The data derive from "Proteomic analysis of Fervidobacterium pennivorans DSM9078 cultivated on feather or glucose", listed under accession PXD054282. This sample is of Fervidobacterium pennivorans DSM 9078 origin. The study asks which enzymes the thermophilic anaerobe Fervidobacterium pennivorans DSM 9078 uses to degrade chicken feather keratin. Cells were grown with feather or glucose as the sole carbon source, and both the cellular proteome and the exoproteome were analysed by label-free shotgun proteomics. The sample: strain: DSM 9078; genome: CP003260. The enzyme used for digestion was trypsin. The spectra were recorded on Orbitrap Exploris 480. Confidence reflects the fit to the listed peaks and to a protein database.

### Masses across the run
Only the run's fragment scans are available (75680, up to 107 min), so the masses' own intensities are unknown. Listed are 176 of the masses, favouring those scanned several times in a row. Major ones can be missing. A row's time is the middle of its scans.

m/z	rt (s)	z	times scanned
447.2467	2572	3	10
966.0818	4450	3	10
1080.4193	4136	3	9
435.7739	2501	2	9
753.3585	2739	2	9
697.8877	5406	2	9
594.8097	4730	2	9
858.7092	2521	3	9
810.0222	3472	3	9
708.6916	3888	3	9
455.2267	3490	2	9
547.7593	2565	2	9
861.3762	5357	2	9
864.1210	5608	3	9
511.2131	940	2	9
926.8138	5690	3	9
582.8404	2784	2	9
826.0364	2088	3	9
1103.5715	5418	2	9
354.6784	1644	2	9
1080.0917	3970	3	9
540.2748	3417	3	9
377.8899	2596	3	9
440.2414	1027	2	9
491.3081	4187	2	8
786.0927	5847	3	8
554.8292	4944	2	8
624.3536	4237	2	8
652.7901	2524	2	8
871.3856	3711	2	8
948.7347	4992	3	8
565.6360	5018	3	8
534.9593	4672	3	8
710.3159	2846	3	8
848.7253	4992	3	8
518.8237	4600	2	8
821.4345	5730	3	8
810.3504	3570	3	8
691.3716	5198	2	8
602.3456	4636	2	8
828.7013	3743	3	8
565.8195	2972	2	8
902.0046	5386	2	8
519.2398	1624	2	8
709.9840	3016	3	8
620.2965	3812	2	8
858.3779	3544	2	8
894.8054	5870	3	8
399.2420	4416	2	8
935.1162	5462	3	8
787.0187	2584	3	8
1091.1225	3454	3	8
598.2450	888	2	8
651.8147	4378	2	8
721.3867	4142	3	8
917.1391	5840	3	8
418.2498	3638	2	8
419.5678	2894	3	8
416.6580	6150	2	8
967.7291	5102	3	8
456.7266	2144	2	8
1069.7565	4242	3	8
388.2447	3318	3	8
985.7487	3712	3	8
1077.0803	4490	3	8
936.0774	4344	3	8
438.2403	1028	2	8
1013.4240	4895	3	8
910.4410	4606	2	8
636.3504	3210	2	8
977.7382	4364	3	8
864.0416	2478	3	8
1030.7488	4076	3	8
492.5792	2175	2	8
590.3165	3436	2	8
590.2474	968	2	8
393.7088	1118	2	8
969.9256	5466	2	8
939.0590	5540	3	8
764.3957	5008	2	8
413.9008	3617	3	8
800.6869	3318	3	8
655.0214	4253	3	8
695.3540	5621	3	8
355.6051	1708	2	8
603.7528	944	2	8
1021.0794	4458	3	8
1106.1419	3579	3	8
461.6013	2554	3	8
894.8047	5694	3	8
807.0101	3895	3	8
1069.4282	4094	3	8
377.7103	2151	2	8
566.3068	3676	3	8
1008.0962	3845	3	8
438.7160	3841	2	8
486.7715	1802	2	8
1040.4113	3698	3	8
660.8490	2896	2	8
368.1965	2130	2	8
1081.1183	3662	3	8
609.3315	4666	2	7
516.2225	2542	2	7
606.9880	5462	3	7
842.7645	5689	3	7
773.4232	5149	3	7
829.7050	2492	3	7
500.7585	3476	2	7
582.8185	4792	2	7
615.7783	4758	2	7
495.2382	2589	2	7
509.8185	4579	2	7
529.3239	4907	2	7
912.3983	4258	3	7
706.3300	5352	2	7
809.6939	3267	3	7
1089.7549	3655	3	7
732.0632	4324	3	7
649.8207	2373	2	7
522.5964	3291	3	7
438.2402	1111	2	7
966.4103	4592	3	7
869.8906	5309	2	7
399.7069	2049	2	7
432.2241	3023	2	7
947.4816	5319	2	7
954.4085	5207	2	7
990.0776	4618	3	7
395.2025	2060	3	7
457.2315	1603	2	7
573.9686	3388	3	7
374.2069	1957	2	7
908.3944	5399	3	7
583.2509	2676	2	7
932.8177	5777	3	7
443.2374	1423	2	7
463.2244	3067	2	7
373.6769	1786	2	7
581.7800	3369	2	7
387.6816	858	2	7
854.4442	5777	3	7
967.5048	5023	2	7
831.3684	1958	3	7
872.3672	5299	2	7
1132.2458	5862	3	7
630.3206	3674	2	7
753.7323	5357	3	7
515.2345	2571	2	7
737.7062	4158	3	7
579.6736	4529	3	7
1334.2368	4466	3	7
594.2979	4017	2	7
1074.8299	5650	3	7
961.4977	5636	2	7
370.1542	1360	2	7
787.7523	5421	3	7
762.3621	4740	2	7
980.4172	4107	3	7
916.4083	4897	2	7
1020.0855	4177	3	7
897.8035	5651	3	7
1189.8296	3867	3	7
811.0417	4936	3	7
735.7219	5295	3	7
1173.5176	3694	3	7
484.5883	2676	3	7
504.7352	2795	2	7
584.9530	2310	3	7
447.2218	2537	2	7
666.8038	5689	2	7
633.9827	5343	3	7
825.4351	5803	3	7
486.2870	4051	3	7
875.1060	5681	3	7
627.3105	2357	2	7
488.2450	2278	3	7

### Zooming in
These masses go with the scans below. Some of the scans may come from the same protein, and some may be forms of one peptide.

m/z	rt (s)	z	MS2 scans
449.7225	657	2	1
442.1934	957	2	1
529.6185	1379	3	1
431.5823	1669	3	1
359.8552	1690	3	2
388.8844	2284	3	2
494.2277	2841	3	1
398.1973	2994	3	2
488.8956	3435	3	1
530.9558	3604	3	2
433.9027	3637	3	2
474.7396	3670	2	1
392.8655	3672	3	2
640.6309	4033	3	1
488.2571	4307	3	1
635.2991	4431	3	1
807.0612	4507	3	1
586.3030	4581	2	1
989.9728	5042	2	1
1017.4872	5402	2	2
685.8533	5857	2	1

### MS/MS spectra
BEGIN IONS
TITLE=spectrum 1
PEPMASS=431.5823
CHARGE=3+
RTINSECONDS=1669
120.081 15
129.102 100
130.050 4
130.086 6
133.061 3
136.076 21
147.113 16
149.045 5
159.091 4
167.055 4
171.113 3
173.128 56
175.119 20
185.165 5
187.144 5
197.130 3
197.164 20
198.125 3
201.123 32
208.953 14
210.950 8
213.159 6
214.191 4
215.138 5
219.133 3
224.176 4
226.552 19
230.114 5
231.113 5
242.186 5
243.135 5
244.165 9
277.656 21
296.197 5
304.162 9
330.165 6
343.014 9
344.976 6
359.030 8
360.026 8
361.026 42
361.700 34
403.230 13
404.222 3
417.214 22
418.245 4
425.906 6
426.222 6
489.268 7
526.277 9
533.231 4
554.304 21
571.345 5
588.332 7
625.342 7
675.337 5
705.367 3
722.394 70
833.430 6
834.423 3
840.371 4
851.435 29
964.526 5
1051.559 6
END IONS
Possible peptides:
1) KISIEPAHLER - 99%
Source protein: L-lysine 2,3-aminomutase (Ferpe_0541, H9UAY6)
Identified fragments: y(1) 175.119, y(2) 304.162, y(4) 554.304, y(4)++ 277.656, y(5) 625.342, y(6) 722.394, y(6)++ 361.700, y(7) 851.435, y(7)++ 426.222, y(8) 964.526, y(9) 1051.559, y(9)++ 526.277, b(2) 242.186, b(5) 571.345, y(6)-NH3 705.367, y(7)-H2O 833.430, y(7)-H2O++ 417.214, b(2)-H2O 224.176, a(2) 214.191, precursor-NH3+++ 425.906, int. SIE 330.165

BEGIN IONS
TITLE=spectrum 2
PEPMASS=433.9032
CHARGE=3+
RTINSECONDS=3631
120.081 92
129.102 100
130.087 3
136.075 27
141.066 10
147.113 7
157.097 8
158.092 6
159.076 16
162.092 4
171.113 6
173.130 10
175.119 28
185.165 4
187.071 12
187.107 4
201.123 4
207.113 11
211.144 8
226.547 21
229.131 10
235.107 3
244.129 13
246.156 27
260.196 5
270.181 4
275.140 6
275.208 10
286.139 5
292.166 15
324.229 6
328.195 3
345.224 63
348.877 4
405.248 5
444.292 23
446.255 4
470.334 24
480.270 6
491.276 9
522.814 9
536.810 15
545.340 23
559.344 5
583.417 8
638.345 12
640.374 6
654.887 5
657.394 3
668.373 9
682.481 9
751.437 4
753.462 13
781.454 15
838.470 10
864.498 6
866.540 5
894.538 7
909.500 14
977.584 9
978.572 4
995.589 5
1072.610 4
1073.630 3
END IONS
Possible peptides:
1) FSGVASLFTDKK - 99%
Source protein: L-lysine 2,3-aminomutase (Ferpe_0541, H9UAY6)
Identified fragments: y(1) 147.113, y(2) 275.208, y(4) 491.276, y(5) 638.345, y(6) 751.437, y(7) 838.470, y(8) 909.500, b(2) 235.107, y(1)-H2O 129.102, y(1)-NH3 130.087, y(3)-NH3++ 187.107, y(8)-H2O++ 446.255, a(2) 207.113, int. SGV 244.129, imm F 120.081
Apparently also in the isolation window: GEVIPLIK, charge 2, m/z 434.78; its peaks: b(2) 187.071, y(2) 260.196, b(3) 286.139, y(4) 470.334, y(5) 583.417, y(6) 682.481

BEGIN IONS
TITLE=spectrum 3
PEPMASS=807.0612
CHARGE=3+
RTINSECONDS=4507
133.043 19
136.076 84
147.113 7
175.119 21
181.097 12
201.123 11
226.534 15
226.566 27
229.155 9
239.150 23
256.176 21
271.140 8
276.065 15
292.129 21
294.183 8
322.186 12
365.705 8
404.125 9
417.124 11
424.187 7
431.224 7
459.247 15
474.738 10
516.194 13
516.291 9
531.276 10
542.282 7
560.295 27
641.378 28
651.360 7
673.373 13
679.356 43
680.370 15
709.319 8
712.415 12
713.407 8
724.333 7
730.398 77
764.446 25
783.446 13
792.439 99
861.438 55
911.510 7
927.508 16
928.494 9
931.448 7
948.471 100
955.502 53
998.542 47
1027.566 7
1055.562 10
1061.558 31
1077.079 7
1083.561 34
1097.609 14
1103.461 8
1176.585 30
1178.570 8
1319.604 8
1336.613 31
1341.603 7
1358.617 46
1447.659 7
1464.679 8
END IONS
Possible peptides:
1) VRPYYIYQC(+57.02)DLSMGLTHFR - 99%
Source protein: L-lysine 2,3-aminomutase (Ferpe_0541, H9UAY6)
Identified fragments: y(1) 175.119, y(2) 322.186, y(3) 459.247, y(4) 560.295, y(5) 673.373, y(6) 730.398, y(6)++ 365.705, y(7) 861.438, y(7)++ 431.224, y(8) 948.471, y(8)++ 474.738, y(9) 1061.558, y(9)++ 531.276, y(10) 1176.585, y(11) 1336.613, y(12) 1464.679, b(2) 256.176, b(4) 516.291, b(5) 679.356, b(6) 792.439, b(7) 955.502, b(8) 1083.561, b(8)++ 542.282, b(10) 1358.617, y(8)-NH3 931.448, y(11)-NH3 1319.604, y(12)-NH3 1447.659, y(12)-NH3++ 724.333, b(2)-NH3 239.150, b(10)-NH3 1341.603, a(5) 651.360, a(6) 764.446, a(7) 927.508, a(8) 1055.562, int. LS 201.123, int. C(+57.02)D 276.065, int. YQ 292.129, int. QC(+57.02)D 404.125, int. PYY 424.187, imm C(cam) 133.043, imm Y 136.076

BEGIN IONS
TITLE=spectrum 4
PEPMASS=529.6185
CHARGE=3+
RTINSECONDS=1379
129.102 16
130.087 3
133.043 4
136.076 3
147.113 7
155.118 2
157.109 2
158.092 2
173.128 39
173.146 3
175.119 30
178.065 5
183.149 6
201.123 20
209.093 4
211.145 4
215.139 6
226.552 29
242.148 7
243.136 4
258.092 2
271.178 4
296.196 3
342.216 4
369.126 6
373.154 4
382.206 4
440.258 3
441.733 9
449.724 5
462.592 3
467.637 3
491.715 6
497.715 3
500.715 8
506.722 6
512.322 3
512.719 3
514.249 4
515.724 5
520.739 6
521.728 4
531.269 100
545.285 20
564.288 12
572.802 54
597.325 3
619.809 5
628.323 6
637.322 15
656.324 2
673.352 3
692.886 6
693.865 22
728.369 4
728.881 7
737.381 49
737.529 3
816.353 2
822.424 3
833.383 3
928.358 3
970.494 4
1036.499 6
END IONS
Possible peptides:
1) ISIEPAHLERHER - 99%
Source protein: L-lysine 2,3-aminomutase (Ferpe_0541, H9UAY6)
Identified fragments: y(1) 175.119, y(4) 597.325, y(9)++ 572.802, y(10)++ 637.322, y(11)++ 693.865, y(12)++ 737.381, b(2) 201.123, y(1)-H2O 157.109, y(1)-NH3 158.092, y(6)-NH3 822.424, y(9)-NH3++ 564.288, y(10)-H2O++ 628.323, y(12)-H2O++ 728.369, b(3)-H2O 296.196, a(2) 173.128, int. IE-CO 215.139, int. IE 243.136

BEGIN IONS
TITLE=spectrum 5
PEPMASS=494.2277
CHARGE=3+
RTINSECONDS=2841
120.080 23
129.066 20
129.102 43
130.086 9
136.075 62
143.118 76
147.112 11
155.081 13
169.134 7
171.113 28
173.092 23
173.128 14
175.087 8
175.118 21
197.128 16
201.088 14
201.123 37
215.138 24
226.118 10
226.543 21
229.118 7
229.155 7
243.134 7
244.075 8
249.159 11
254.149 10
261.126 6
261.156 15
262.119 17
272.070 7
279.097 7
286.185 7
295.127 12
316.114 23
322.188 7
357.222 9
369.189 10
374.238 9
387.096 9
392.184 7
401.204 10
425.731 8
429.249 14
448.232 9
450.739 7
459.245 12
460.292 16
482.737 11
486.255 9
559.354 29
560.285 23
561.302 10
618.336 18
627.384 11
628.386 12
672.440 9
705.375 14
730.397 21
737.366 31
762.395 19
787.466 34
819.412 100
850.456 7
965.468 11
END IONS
Against scan 3, the neutral mass is about 938.50 Da lighter. Recurring here: that scan's y(1), y(2), y(3) and y(6).
Possible peptides:
1) QC(+57.02)DLSM(+15.99)GLTHFR - 90%
Source protein: L-lysine 2,3-aminomutase (Ferpe_0541, H9UAY6)
Identified fragments: y(1) 175.118, y(2) 322.188, y(3) 459.245, y(6) 730.397, y(8)++ 482.737, y(8)-CH4SO++ 450.739, b(2)-NH3 272.070, b(3)-NH3 387.096, imm F 120.080

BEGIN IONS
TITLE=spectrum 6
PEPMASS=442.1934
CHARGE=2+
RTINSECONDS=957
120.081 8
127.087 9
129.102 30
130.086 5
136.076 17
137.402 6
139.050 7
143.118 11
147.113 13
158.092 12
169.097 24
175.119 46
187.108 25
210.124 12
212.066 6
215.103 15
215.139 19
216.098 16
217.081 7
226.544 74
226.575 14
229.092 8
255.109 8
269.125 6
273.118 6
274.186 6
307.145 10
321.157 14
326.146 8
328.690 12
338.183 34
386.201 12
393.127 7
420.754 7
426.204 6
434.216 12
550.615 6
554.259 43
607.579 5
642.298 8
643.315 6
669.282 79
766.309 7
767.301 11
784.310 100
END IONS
Possible peptides:
1) VDDSEYR - 99%
Source protein: L-lysine 2,3-aminomutase (Ferpe_0541, H9UAY6)
Identified fragments: y(1) 175.119, y(2) 338.183, y(4) 554.259, y(5) 669.282, y(6) 784.310, b(2) 215.103, y(1)-NH3 158.092, y(2)-NH3 321.157, a(2) 187.108, int. SE 217.081, imm Y 136.076

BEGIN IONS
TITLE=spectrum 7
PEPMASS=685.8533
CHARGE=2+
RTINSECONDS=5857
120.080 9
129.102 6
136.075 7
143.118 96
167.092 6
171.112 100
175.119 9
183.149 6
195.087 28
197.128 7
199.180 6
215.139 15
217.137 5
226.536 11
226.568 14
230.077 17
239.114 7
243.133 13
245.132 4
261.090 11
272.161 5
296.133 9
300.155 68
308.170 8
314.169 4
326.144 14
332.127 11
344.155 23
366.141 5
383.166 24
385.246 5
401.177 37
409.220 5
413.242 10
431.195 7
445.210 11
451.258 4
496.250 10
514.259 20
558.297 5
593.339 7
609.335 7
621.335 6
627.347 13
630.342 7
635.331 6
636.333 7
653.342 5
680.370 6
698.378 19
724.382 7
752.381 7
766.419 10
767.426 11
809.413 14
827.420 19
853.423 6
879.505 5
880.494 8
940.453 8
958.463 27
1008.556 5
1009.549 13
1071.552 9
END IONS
Possible peptides:
1) GLEIMEALIGHTS - 99%
Source protein: L-lysine 2,3-aminomutase (Ferpe_0541, H9UAY6)
Identified fragments: y(3) 344.155, y(4) 401.177, y(5) 514.259, y(6) 627.347, y(7) 698.378, y(8) 827.420, y(9) 958.463, y(10) 1071.552, b(2) 171.112, b(3) 300.155, b(4) 413.242, y(3)-H2O 326.144, y(4)-H2O 383.166, y(5)-H2O 496.250, y(6)-H2O 609.335, y(7)-H2O 680.370, y(8)-H2O 809.413, y(9)-H2O 940.453, b(10)-H2O 1009.549, a(2) 143.118, a(3) 272.161, a(4) 385.246, int. GH-CO 167.092, int. GH 195.087, int. LE-CO 215.139, int. IM-CO 217.137, int. HT 239.114, int. LE 243.133, int. IM 245.132, int. ME 261.090, int. GHT 296.133, int. IGH 308.170, int. EAL 314.169, int. MEA 332.127, int. IGHT 409.220, int. IMEA 445.210

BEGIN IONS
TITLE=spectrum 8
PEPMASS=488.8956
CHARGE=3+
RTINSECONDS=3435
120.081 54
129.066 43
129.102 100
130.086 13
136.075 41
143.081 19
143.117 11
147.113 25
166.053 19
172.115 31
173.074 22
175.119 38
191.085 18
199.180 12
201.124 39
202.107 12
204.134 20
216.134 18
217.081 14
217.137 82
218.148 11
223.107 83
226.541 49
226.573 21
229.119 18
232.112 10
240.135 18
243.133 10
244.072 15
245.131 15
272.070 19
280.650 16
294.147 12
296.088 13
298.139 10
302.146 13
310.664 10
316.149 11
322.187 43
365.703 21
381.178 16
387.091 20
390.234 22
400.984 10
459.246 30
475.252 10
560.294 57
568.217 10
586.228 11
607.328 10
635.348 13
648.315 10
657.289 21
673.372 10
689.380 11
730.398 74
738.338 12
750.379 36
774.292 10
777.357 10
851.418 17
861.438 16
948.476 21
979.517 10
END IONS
Relative to scan 5, the neutral mass is about 16.00 Da lighter. Recurring here: that scan's y(1), y(2), y(3) and y(6).
Possible peptides:
1) QC(+57.02)DLSMGLTHFR - 99%
Source protein: L-lysine 2,3-aminomutase (Ferpe_0541, H9UAY6)
Identified fragments: y(1) 175.119, y(2) 322.187, y(3) 459.246, y(4) 560.294, y(4)++ 280.650, y(5) 673.372, y(6) 730.398, y(6)++ 365.703, y(7) 861.438, y(8) 948.476, b(2)-NH3 272.070, b(5)-H2O 586.228, b(7)-H2O 774.292, int. DLS-H2O 298.139, int. DLS 316.149, imm F 120.081

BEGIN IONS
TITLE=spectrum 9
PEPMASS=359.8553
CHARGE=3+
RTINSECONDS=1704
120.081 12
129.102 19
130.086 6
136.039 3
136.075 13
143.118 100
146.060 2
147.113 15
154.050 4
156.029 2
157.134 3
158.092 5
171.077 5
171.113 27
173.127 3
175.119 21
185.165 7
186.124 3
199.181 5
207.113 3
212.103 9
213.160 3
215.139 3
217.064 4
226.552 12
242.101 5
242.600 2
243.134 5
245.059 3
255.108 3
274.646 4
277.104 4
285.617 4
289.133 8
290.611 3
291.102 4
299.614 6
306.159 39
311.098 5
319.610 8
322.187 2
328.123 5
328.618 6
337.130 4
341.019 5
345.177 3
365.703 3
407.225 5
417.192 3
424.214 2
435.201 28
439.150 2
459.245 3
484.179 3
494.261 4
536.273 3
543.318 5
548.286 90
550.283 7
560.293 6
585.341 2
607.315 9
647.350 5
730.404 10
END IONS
Against scan 5, the neutral mass is about 403.12 Da lighter. The peaks in common include that scan's y(1), y(2), y(3) and y(6).
Possible peptides:
1) LSM(+15.99)GLTHFR - 65%
2) something else - 35%
Source protein: L-lysine 2,3-aminomutase (Ferpe_0541, H9UAY6), if the peptide is right
Identified fragments: y(1) 175.119, y(2) 322.187, y(3) 459.245, y(4) 560.293, y(6) 730.404, y(6)++ 365.703, y(1)-NH3 158.092, a(2) 173.127, imm F 120.081

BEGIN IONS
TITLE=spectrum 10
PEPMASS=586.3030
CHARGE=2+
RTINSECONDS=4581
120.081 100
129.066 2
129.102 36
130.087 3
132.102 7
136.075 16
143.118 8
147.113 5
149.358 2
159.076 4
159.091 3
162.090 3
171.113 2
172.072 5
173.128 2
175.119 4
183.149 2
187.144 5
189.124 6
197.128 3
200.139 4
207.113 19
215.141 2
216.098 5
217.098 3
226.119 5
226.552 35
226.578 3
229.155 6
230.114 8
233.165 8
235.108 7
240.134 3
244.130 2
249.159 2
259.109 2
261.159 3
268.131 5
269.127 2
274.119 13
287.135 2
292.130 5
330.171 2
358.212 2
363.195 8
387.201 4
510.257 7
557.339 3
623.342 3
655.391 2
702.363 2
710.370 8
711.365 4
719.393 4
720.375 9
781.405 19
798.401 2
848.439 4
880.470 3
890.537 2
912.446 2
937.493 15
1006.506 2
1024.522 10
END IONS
Relative to scan 2, this peptide measures about 128.10 Da lighter. The peaks in common include scan 2's b(2) and y(1). Moved by the same mass: scan 2's y(5) to 510.257 (y(4) here), y(6) to 623.342 (y(5) here), y(7) to 710.370 (y(6) here), y(8) to 781.405 (y(7) here).
Possible peptides:
1) FSGVASLFTDK - 99%
Source protein: L-lysine 2,3-aminomutase (Ferpe_0541, H9UAY6)
Identified fragments: y(1) 147.113, y(4) 510.257, y(5) 623.342, y(6) 710.370, y(7) 781.405, y(8) 880.470, y(9) 937.493, y(10) 1024.522, b(2) 235.108, b(3) 292.130, y(1)-H2O 129.102, y(1)-NH3 130.087, y(2)-H2O 244.130, y(10)-H2O 1006.506, b(2)-H2O 217.098, b(3)-H2O 274.119, a(2) 207.113, int. VA-CO 143.118, int. AS 159.076, int. VA 171.113, int. LF-CO 233.165, int. LF 261.159, imm F 120.081

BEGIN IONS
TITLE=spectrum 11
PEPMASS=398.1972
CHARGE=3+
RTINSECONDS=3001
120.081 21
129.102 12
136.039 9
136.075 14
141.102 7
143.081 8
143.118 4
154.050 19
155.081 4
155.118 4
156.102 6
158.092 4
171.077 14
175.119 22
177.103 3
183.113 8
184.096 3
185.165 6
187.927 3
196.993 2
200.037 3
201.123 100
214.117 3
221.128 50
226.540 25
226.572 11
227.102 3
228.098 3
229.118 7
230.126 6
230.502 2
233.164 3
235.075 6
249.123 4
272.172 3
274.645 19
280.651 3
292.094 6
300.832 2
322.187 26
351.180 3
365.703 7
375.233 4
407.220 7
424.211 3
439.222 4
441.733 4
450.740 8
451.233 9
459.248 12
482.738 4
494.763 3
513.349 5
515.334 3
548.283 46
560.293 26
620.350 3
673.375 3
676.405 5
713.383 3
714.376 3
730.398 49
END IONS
Against scan 5, this peptide measures about 288.09 Da lighter. The peaks in common include that scan's y(1), y(2), y(3), y(6) and y(8)++.
Possible peptides:
1) DLSM(+15.99)GLTHFR - 99%
Source protein: L-lysine 2,3-aminomutase (Ferpe_0541, H9UAY6)
Identified fragments: y(1) 175.119, y(2) 322.187, y(3) 459.248, y(3)++ 230.126, y(4) 560.293, y(4)++ 280.651, y(5) 673.375, y(6) 730.398, y(6)++ 365.703, y(7)++ 439.222, y(8)++ 482.738, b(2) 229.118, y(1)-NH3 158.092, y(7)-CH4SO++ 407.220, y(8)-CH4SO++ 450.740, a(2) 201.123, int. SM(+15.99) 235.075, int. SM(+15.99)G 292.094, imm F 120.081

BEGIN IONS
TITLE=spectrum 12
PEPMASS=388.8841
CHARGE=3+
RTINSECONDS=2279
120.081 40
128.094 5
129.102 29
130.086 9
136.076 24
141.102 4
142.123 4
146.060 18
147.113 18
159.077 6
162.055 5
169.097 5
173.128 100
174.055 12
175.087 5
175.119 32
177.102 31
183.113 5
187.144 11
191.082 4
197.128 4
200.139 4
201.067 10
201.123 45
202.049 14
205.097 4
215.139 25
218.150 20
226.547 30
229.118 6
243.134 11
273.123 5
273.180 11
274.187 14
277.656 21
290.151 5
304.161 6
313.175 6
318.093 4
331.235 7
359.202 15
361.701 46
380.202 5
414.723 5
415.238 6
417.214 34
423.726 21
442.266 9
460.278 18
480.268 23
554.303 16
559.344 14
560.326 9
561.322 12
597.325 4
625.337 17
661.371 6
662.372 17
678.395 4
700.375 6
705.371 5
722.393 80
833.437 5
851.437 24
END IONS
Relative to scan 1, the neutral mass is about 128.09 Da lighter. Recurring here: that scan's y(1), y(2), y(4), y(4)++, y(5), y(6), y(6)++ and y(7).
Possible peptides:
1) ISIEPAHLER - 99%
Source protein: L-lysine 2,3-aminomutase (Ferpe_0541, H9UAY6)
Identified fragments: y(1) 175.119, y(2) 304.161, y(4) 554.303, y(4)++ 277.656, y(5) 625.337, y(5)++ 313.175, y(6) 722.393, y(6)++ 361.701, y(7) 851.437, b(2) 201.123, y(6)-NH3 705.371, y(7)-H2O++ 417.214, b(2)-H2O 183.113, a(2) 173.128, int. PA-CO 141.102, int. PA 169.097, int. IE-CO 215.139, int. IE 243.134

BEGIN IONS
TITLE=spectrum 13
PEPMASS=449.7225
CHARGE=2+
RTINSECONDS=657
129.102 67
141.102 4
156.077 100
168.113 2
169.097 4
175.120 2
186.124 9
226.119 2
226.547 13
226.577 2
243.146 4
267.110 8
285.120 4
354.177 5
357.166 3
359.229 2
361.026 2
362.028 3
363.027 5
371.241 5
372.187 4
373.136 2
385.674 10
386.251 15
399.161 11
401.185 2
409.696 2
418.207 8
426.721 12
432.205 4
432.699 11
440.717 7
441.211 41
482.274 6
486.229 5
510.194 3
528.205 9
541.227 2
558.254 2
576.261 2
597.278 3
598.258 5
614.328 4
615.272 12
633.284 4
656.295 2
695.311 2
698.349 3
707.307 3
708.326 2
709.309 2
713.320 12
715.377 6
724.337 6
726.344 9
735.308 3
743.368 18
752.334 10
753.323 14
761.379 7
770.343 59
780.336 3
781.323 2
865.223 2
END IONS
Possible peptides:
1) KGGKENEH - 99%
Source protein: L-lysine 2,3-aminomutase (Ferpe_0541, H9UAY6)
Identified fragments: y(1) 156.077, y(2) 285.120, y(3) 399.161, y(4) 528.205, y(5) 656.295, y(6) 713.320, y(6)++ 357.166, y(7) 770.343, y(7)++ 385.674, b(2) 186.124, b(3) 243.146, b(4) 371.241, b(6) 614.328, b(7) 743.368, b(7)++ 372.187, y(2)-H2O 267.110, y(4)-H2O 510.194, y(6)-H2O 695.311, y(7)-H2O 752.334, y(7)-NH3 753.323, b(2)-H2O 168.113, b(2)-NH3 169.097, b(3)-NH3 226.119, b(5)-H2O 482.274, b(7)-NH3 726.344, a(7) 715.377, precursor-H2O++ 440.717, precursor-NH3++ 441.211, int. ENE 373.136

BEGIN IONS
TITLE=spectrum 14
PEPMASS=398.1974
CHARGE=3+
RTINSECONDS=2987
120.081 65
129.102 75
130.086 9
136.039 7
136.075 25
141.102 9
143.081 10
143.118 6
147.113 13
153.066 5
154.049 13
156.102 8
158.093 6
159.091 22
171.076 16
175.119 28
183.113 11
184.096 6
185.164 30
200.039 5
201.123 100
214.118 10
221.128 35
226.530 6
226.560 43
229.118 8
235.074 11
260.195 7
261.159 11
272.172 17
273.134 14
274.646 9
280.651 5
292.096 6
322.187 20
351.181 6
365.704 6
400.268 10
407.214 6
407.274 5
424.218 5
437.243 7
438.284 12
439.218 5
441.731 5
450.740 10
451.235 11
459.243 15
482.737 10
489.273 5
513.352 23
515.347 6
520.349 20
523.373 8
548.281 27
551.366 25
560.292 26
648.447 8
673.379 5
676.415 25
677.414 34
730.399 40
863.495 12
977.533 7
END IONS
The same precursor as scan 11 and at about the same time. Recurring here: scan 11's y(3), y(4), y(4)++, y(5), y(6), y(6)++, y(7)++ and y(8)++.
Possible peptides:
1) DLSM(+15.99)GLTHFR - 99%
Source protein: L-lysine 2,3-aminomutase (Ferpe_0541, H9UAY6)
Identified fragments: y(1) 175.119, y(2) 322.187, y(3) 459.243, y(4) 560.292, y(4)++ 280.651, y(5) 673.379, y(6) 730.399, y(6)++ 365.704, y(7)++ 439.218, y(8)++ 482.737, b(2) 229.118, y(1)-NH3 158.093, y(8)-CH4SO++ 450.740, a(2) 201.123, int. SM(+15.99)G 292.096, imm F 120.081

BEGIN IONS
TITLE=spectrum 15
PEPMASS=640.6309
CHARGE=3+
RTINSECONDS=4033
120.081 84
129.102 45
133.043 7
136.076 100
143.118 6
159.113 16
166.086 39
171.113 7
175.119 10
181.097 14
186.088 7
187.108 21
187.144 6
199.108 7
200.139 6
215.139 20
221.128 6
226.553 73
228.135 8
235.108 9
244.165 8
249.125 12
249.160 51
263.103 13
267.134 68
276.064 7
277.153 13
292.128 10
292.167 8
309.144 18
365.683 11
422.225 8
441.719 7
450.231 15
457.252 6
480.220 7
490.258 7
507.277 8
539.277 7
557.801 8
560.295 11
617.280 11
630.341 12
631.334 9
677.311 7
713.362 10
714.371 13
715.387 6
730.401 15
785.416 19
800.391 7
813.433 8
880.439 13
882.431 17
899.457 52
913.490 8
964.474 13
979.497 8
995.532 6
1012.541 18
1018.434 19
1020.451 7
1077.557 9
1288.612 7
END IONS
Relative to scan 14, this peptide measures about 727.30 Da heavier. Recurring here: scan 14's y(1), y(4) and y(6).
Possible peptides:
1) YIYQC(+57.02)DLSM(+15.99)GLTHFR - 70%
2) something else - 30%
Source protein: L-lysine 2,3-aminomutase (Ferpe_0541, H9UAY6), if the peptide is right
Identified fragments: y(1) 175.119, y(4) 560.295, y(6) 730.401, y(8) 964.474, y(9) 1077.557, y(9)++ 539.277, b(2) 277.153, y(6)-NH3 713.362, y(7)-CH4SO 813.433, y(9)-CH4SO++ 507.277, y(11)-CH4SO 1288.612, a(2) 249.160, imm F 120.081, imm C(cam) 133.043, imm Y 136.076

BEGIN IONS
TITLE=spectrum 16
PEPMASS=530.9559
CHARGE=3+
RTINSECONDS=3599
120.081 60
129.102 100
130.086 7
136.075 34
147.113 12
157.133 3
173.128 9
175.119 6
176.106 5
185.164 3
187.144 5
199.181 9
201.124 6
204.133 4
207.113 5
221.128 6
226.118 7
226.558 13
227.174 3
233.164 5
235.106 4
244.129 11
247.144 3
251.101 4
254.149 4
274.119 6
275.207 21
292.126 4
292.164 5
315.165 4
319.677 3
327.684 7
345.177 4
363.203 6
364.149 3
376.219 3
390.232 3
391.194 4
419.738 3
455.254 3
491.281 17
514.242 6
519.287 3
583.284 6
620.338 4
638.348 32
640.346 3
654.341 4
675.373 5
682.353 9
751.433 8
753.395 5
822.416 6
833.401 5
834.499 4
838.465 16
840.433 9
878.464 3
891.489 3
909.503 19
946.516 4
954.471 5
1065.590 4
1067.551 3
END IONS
Against scan 2, this peptide measures about 291.16 Da heavier. Shared peaks include that scan's y(1), y(2), y(4), y(5), y(6), y(7) and y(8).
Possible peptides:
1) YKFSGVASLFTDKK - 99%
Source protein: L-lysine 2,3-aminomutase (Ferpe_0541, H9UAY6)
Identified fragments: y(1) 147.113, y(2) 275.207, y(3) 390.232, y(4) 491.281, y(5) 638.348, y(5)++ 319.677, y(6) 751.433, y(6)++ 376.219, y(7) 838.465, y(7)++ 419.738, y(8) 909.503, y(8)++ 455.254, y(10) 1065.590, b(2) 292.164, b(5) 583.284, b(6) 682.353, b(7) 753.395, y(1)-H2O 129.102, y(1)-NH3 130.086, y(5)-H2O 620.338, y(8)-H2O 891.489, b(8)-H2O 822.416, int. SL-CO 173.128, int. SL 201.124, int. FS-CO 207.113, int. FS 235.106, int. DK 244.129, int. FSG-H2O 274.119, int. FSG 292.126, int. SGVA 315.165, int. TDK 345.177, int. KFS 363.203, int. FTD 364.149, int. FSGV 391.194, imm F 120.081, imm Y 136.075

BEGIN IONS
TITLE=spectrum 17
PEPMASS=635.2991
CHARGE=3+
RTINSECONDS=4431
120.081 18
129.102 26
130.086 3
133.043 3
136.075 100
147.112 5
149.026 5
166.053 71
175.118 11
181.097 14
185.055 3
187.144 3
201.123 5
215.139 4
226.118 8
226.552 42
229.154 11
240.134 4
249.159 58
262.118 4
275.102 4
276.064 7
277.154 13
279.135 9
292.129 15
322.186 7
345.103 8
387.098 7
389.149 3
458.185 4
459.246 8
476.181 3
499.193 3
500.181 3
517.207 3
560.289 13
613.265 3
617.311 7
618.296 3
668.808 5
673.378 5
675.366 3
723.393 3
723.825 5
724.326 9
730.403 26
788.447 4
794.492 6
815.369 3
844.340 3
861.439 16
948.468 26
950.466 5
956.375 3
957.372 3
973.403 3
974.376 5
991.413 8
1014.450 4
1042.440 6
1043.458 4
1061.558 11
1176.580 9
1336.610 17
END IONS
Compared with scan 8, the neutral mass is about 439.21 Da heavier. Recurring here: scan 8's y(1), y(2), y(3), y(4), y(5), y(6), y(7) and y(8).
Possible peptides:
1) YIYQC(+57.02)DLSMGLTHFR - 99%
Source protein: L-lysine 2,3-aminomutase (Ferpe_0541, H9UAY6)
Identified fragments: y(1) 175.118, y(2) 322.186, y(3) 459.246, y(4) 560.289, y(5) 673.378, y(6) 730.403, y(7) 861.439, y(8) 948.468, y(9) 1061.558, y(10) 1176.580, y(11) 1336.610, y(11)++ 668.808, b(2) 277.154, b(8) 1043.458, y(12)-H2O++ 723.825, y(12)-NH3++ 724.326, a(2) 249.159, int. LT-CO 187.144, int. LS 201.123, int. LT 215.139, int. C(+57.02)D 276.064, int. YQ 292.129, int. C(+57.02)DL 389.149, int. C(+57.02)DLS 476.181, int. QC(+57.02)DL 517.207, imm F 120.081, imm C(cam) 133.043, imm Y 136.075

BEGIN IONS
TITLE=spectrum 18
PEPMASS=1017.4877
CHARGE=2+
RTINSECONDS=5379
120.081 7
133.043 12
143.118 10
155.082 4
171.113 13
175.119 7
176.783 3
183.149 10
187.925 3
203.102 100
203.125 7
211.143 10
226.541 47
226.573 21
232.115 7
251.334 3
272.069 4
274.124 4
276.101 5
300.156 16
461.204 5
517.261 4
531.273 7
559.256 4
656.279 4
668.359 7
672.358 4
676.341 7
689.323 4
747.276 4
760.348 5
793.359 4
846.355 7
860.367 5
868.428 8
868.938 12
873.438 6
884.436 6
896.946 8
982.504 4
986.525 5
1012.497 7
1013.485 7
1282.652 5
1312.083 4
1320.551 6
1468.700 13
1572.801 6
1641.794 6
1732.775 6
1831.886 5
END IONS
Possible peptides:
1) GLEIM(+15.99)EALIGHTSGFC(+57.02)VPS - 99%
Source protein: L-lysine 2,3-aminomutase (Ferpe_0541, H9UAY6)
Identified fragments: y(2) 203.102, b(2) 171.113, b(3) 300.156, b(6) 689.323, b(7) 760.348, b(8) 873.438, b(9) 986.525, b(15) 1572.801, b(16) 1732.775, b(17) 1831.886, a(2) 143.118, int. IM(+15.99)EA 461.204, imm F 120.081, imm C(cam) 133.043

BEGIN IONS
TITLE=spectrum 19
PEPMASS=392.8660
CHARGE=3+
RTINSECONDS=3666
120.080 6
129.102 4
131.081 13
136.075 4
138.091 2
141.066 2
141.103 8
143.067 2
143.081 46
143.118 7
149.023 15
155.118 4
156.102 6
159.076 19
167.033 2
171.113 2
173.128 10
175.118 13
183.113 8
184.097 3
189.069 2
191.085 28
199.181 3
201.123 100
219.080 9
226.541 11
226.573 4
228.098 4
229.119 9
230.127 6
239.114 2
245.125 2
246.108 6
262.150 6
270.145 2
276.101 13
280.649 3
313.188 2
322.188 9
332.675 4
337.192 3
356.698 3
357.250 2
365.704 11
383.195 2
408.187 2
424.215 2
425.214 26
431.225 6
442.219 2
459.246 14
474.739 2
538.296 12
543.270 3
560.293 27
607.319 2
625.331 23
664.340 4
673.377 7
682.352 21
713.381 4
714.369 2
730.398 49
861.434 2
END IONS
Against scan 11, the neutral mass is about 15.99 Da lighter. Shared peaks include scan 11's y(2), y(3), y(3)++, y(4), y(4)++, y(5), y(6) and y(6)++. Moved by the same mass, divided by the ion's charge: that scan's y(7)++ to 431.225, y(8)++ to 474.739.
Possible peptides:
1) DLSMGLTHFR - 99%
Source protein: L-lysine 2,3-aminomutase (Ferpe_0541, H9UAY6)
Identified fragments: y(1) 175.118, y(2) 322.188, y(3) 459.246, y(3)++ 230.127, y(4) 560.293, y(4)++ 280.649, y(5) 673.377, y(5)++ 337.192, y(6) 730.398, y(6)++ 365.704, y(7) 861.434, y(7)++ 431.225, y(8)++ 474.739, b(2) 229.119, y(3)-NH3 442.219, y(4)-NH3 543.270, y(6)-H2O++ 356.698, a(2) 201.123, int. GL-CO 143.118, int. GL 171.113, int. MG 189.069, int. SM-CO 191.085, int. SM 219.080, int. TH 239.114, int. SMG 276.101, imm F 120.080

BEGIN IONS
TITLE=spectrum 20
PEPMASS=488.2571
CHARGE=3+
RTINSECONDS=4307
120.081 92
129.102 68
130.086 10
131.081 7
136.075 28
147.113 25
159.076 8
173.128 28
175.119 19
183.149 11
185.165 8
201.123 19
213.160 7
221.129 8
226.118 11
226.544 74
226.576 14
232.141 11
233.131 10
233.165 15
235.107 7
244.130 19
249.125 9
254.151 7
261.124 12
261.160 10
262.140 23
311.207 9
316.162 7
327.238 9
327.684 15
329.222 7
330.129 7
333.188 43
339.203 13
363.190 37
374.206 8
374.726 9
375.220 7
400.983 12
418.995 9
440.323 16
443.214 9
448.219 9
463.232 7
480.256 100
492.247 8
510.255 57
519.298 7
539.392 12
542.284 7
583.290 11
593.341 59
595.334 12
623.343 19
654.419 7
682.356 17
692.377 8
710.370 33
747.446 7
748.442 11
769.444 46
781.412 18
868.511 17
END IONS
Relative to scan 16, this peptide measures about 128.10 Da lighter. Recurring here: scan 16's b(5), b(6) and y(1). Moved by the same mass: scan 16's y(3) to 262.140 (y(2) here), y(4) to 363.190 (y(3) here), y(5) to 510.255 (y(4) here), y(6) to 623.343 (y(5) here), y(7) to 710.370 (y(6) here).
Possible peptides:
1) YKFSGVASLFTDK - 99%
Source protein: L-lysine 2,3-aminomutase (Ferpe_0541, H9UAY6)
Identified fragments: y(1) 147.113, y(2) 262.140, y(3) 363.190, y(4) 510.255, y(5) 623.343, y(6) 710.370, y(7) 781.412, b(5) 583.290, b(6) 682.356, y(1)-H2O 129.102, y(1)-NH3 130.086, y(2)-H2O 244.130, y(4)-H2O 492.247, b(10)-NH3++ 542.284, imm F 120.081, imm Y 136.075
Apparently also in the isolation window: KVVLVDDVLFTGR, charge 3, m/z 487.62; its peaks: y(1) 175.119, y(2) 232.141, b(3) 327.238, y(3) 333.188, b(4) 440.323, y(4) 480.256, b(5) 539.392, y(5) 593.341, b(6) 654.419, b(7) 769.444, b(8) 868.511

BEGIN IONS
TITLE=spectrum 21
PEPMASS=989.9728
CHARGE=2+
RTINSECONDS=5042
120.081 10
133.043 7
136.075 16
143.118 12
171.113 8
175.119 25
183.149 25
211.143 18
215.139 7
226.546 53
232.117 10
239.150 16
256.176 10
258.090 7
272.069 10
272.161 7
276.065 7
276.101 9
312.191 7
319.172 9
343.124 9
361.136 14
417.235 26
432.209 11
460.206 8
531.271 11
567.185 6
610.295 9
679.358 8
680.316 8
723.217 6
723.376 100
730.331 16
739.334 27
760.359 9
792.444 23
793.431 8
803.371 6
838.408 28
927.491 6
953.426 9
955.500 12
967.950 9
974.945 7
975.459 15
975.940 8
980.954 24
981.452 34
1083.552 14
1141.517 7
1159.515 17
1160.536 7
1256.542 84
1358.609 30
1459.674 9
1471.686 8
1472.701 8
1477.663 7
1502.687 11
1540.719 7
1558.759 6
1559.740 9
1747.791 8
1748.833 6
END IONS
Compared with scan 3, the neutral mass is about 440.23 Da lighter. The peaks in common include scan 3's b(2), b(5), b(6), b(7), b(8) and b(10).
Possible peptides:
1) VRPYYIYQC(+57.02)DLSMGLT - 99%
Source protein: L-lysine 2,3-aminomutase (Ferpe_0541, H9UAY6)
Identified fragments: b(2) 256.176, b(5) 679.358, b(6) 792.444, b(7) 955.500, b(8) 1083.552, b(10) 1358.609, b(11) 1471.686, b(12) 1558.759, y(2)-H2O 215.139, y(3)-H2O 272.161, b(2)-NH3 239.150, b(12)-H2O 1540.719, precursor-H2O++ 980.954, precursor-NH3++ 981.452, int. SMG-H2O 258.090, int. SMG 276.101, int. YQC(+57.02)D 567.185, imm C(cam) 133.043, imm Y 136.075, b(11) 13C 1472.701

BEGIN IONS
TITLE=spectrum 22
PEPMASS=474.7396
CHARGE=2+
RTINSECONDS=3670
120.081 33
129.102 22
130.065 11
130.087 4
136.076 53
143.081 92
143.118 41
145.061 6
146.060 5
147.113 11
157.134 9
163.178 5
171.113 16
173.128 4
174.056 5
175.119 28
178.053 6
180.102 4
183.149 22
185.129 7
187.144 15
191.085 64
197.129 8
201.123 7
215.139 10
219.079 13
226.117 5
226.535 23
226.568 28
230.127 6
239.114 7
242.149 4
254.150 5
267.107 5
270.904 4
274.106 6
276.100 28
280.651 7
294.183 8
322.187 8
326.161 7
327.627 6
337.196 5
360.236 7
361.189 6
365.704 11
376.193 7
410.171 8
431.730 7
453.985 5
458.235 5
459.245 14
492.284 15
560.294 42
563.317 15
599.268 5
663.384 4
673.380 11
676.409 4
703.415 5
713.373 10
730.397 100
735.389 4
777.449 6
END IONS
Against scan 19, this peptide measures about 228.11 Da lighter. The peaks in common include scan 19's y(2), y(3), y(4), y(4)++, y(5), y(5)++, y(6) and y(6)++.
Possible peptides:
1) SMGLTHFR - 99%
Source protein: L-lysine 2,3-aminomutase (Ferpe_0541, H9UAY6)
Identified fragments: y(1) 175.119, y(2) 322.187, y(3) 459.245, y(4) 560.294, y(4)++ 280.651, y(5) 673.380, y(5)++ 337.196, y(6) 730.397, y(6)++ 365.704, b(2) 219.079, b(3) 276.100, y(6)-NH3 713.373, a(2) 191.085, imm F 120.081

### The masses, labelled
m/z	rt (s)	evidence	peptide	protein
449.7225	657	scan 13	KGGKENEH	L-lysine 2,3-aminomutase (H9UAY6)
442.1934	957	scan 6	VDDSEYR	L-lysine 2,3-aminomutase (H9UAY6)
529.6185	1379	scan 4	ISIEPAHLERHER	L-lysine 2,3-aminomutase (H9UAY6)
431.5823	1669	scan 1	KISIEPAHLER	L-lysine 2,3-aminomutase (H9UAY6)
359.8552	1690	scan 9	LSM(+15.99)GLTHFR (uncertain)	L-lysine 2,3-aminomutase (H9UAY6), if the peptide is right
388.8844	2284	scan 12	ISIEPAHLER	L-lysine 2,3-aminomutase (H9UAY6)
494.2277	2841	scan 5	QC(+57.02)DLSM(+15.99)GLTHFR	L-lysine 2,3-aminomutase (H9UAY6)
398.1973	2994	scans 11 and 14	DLSM(+15.99)GLTHFR	L-lysine 2,3-aminomutase (H9UAY6)
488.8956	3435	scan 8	QC(+57.02)DLSMGLTHFR	L-lysine 2,3-aminomutase (H9UAY6)
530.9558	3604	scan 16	YKFSGVASLFTDKK	L-lysine 2,3-aminomutase (H9UAY6)
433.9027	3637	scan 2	FSGVASLFTDKK	L-lysine 2,3-aminomutase (H9UAY6)
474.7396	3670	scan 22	SMGLTHFR	L-lysine 2,3-aminomutase (H9UAY6)
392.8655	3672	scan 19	DLSMGLTHFR	L-lysine 2,3-aminomutase (H9UAY6)
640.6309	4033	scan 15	YIYQC(+57.02)DLSM(+15.99)GLTHFR (uncertain)	L-lysine 2,3-aminomutase (H9UAY6), if the peptide is right
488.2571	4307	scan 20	YKFSGVASLFTDK	L-lysine 2,3-aminomutase (H9UAY6)
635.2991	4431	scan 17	YIYQC(+57.02)DLSMGLTHFR	L-lysine 2,3-aminomutase (H9UAY6)
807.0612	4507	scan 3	VRPYYIYQC(+57.02)DLSMGLTHFR	L-lysine 2,3-aminomutase (H9UAY6)
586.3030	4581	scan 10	FSGVASLFTDK	L-lysine 2,3-aminomutase (H9UAY6)
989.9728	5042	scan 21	VRPYYIYQC(+57.02)DLSMGLT	L-lysine 2,3-aminomutase (H9UAY6)
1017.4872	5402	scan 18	GLEIM(+15.99)EALIGHTSGFC(+57.02)VPS	L-lysine 2,3-aminomutase (H9UAY6)
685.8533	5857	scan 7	GLEIMEALIGHTS	L-lysine 2,3-aminomutase (H9UAY6)

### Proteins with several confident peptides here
- Scans 1, 2, 3, 4, 5, 6, 7, 8, 10, 11, 12, 13, 14, 16, 17, 18, 19, 20, 21 and 22: 17 peptides of L-lysine 2,3-aminomutase (Ferpe_0541, H9UAY6). These scans cover residues 286-304, 310-328, 377-383, 386-412 and 420-427 of its 427 residues. Scans 9 and 15 may belong here too.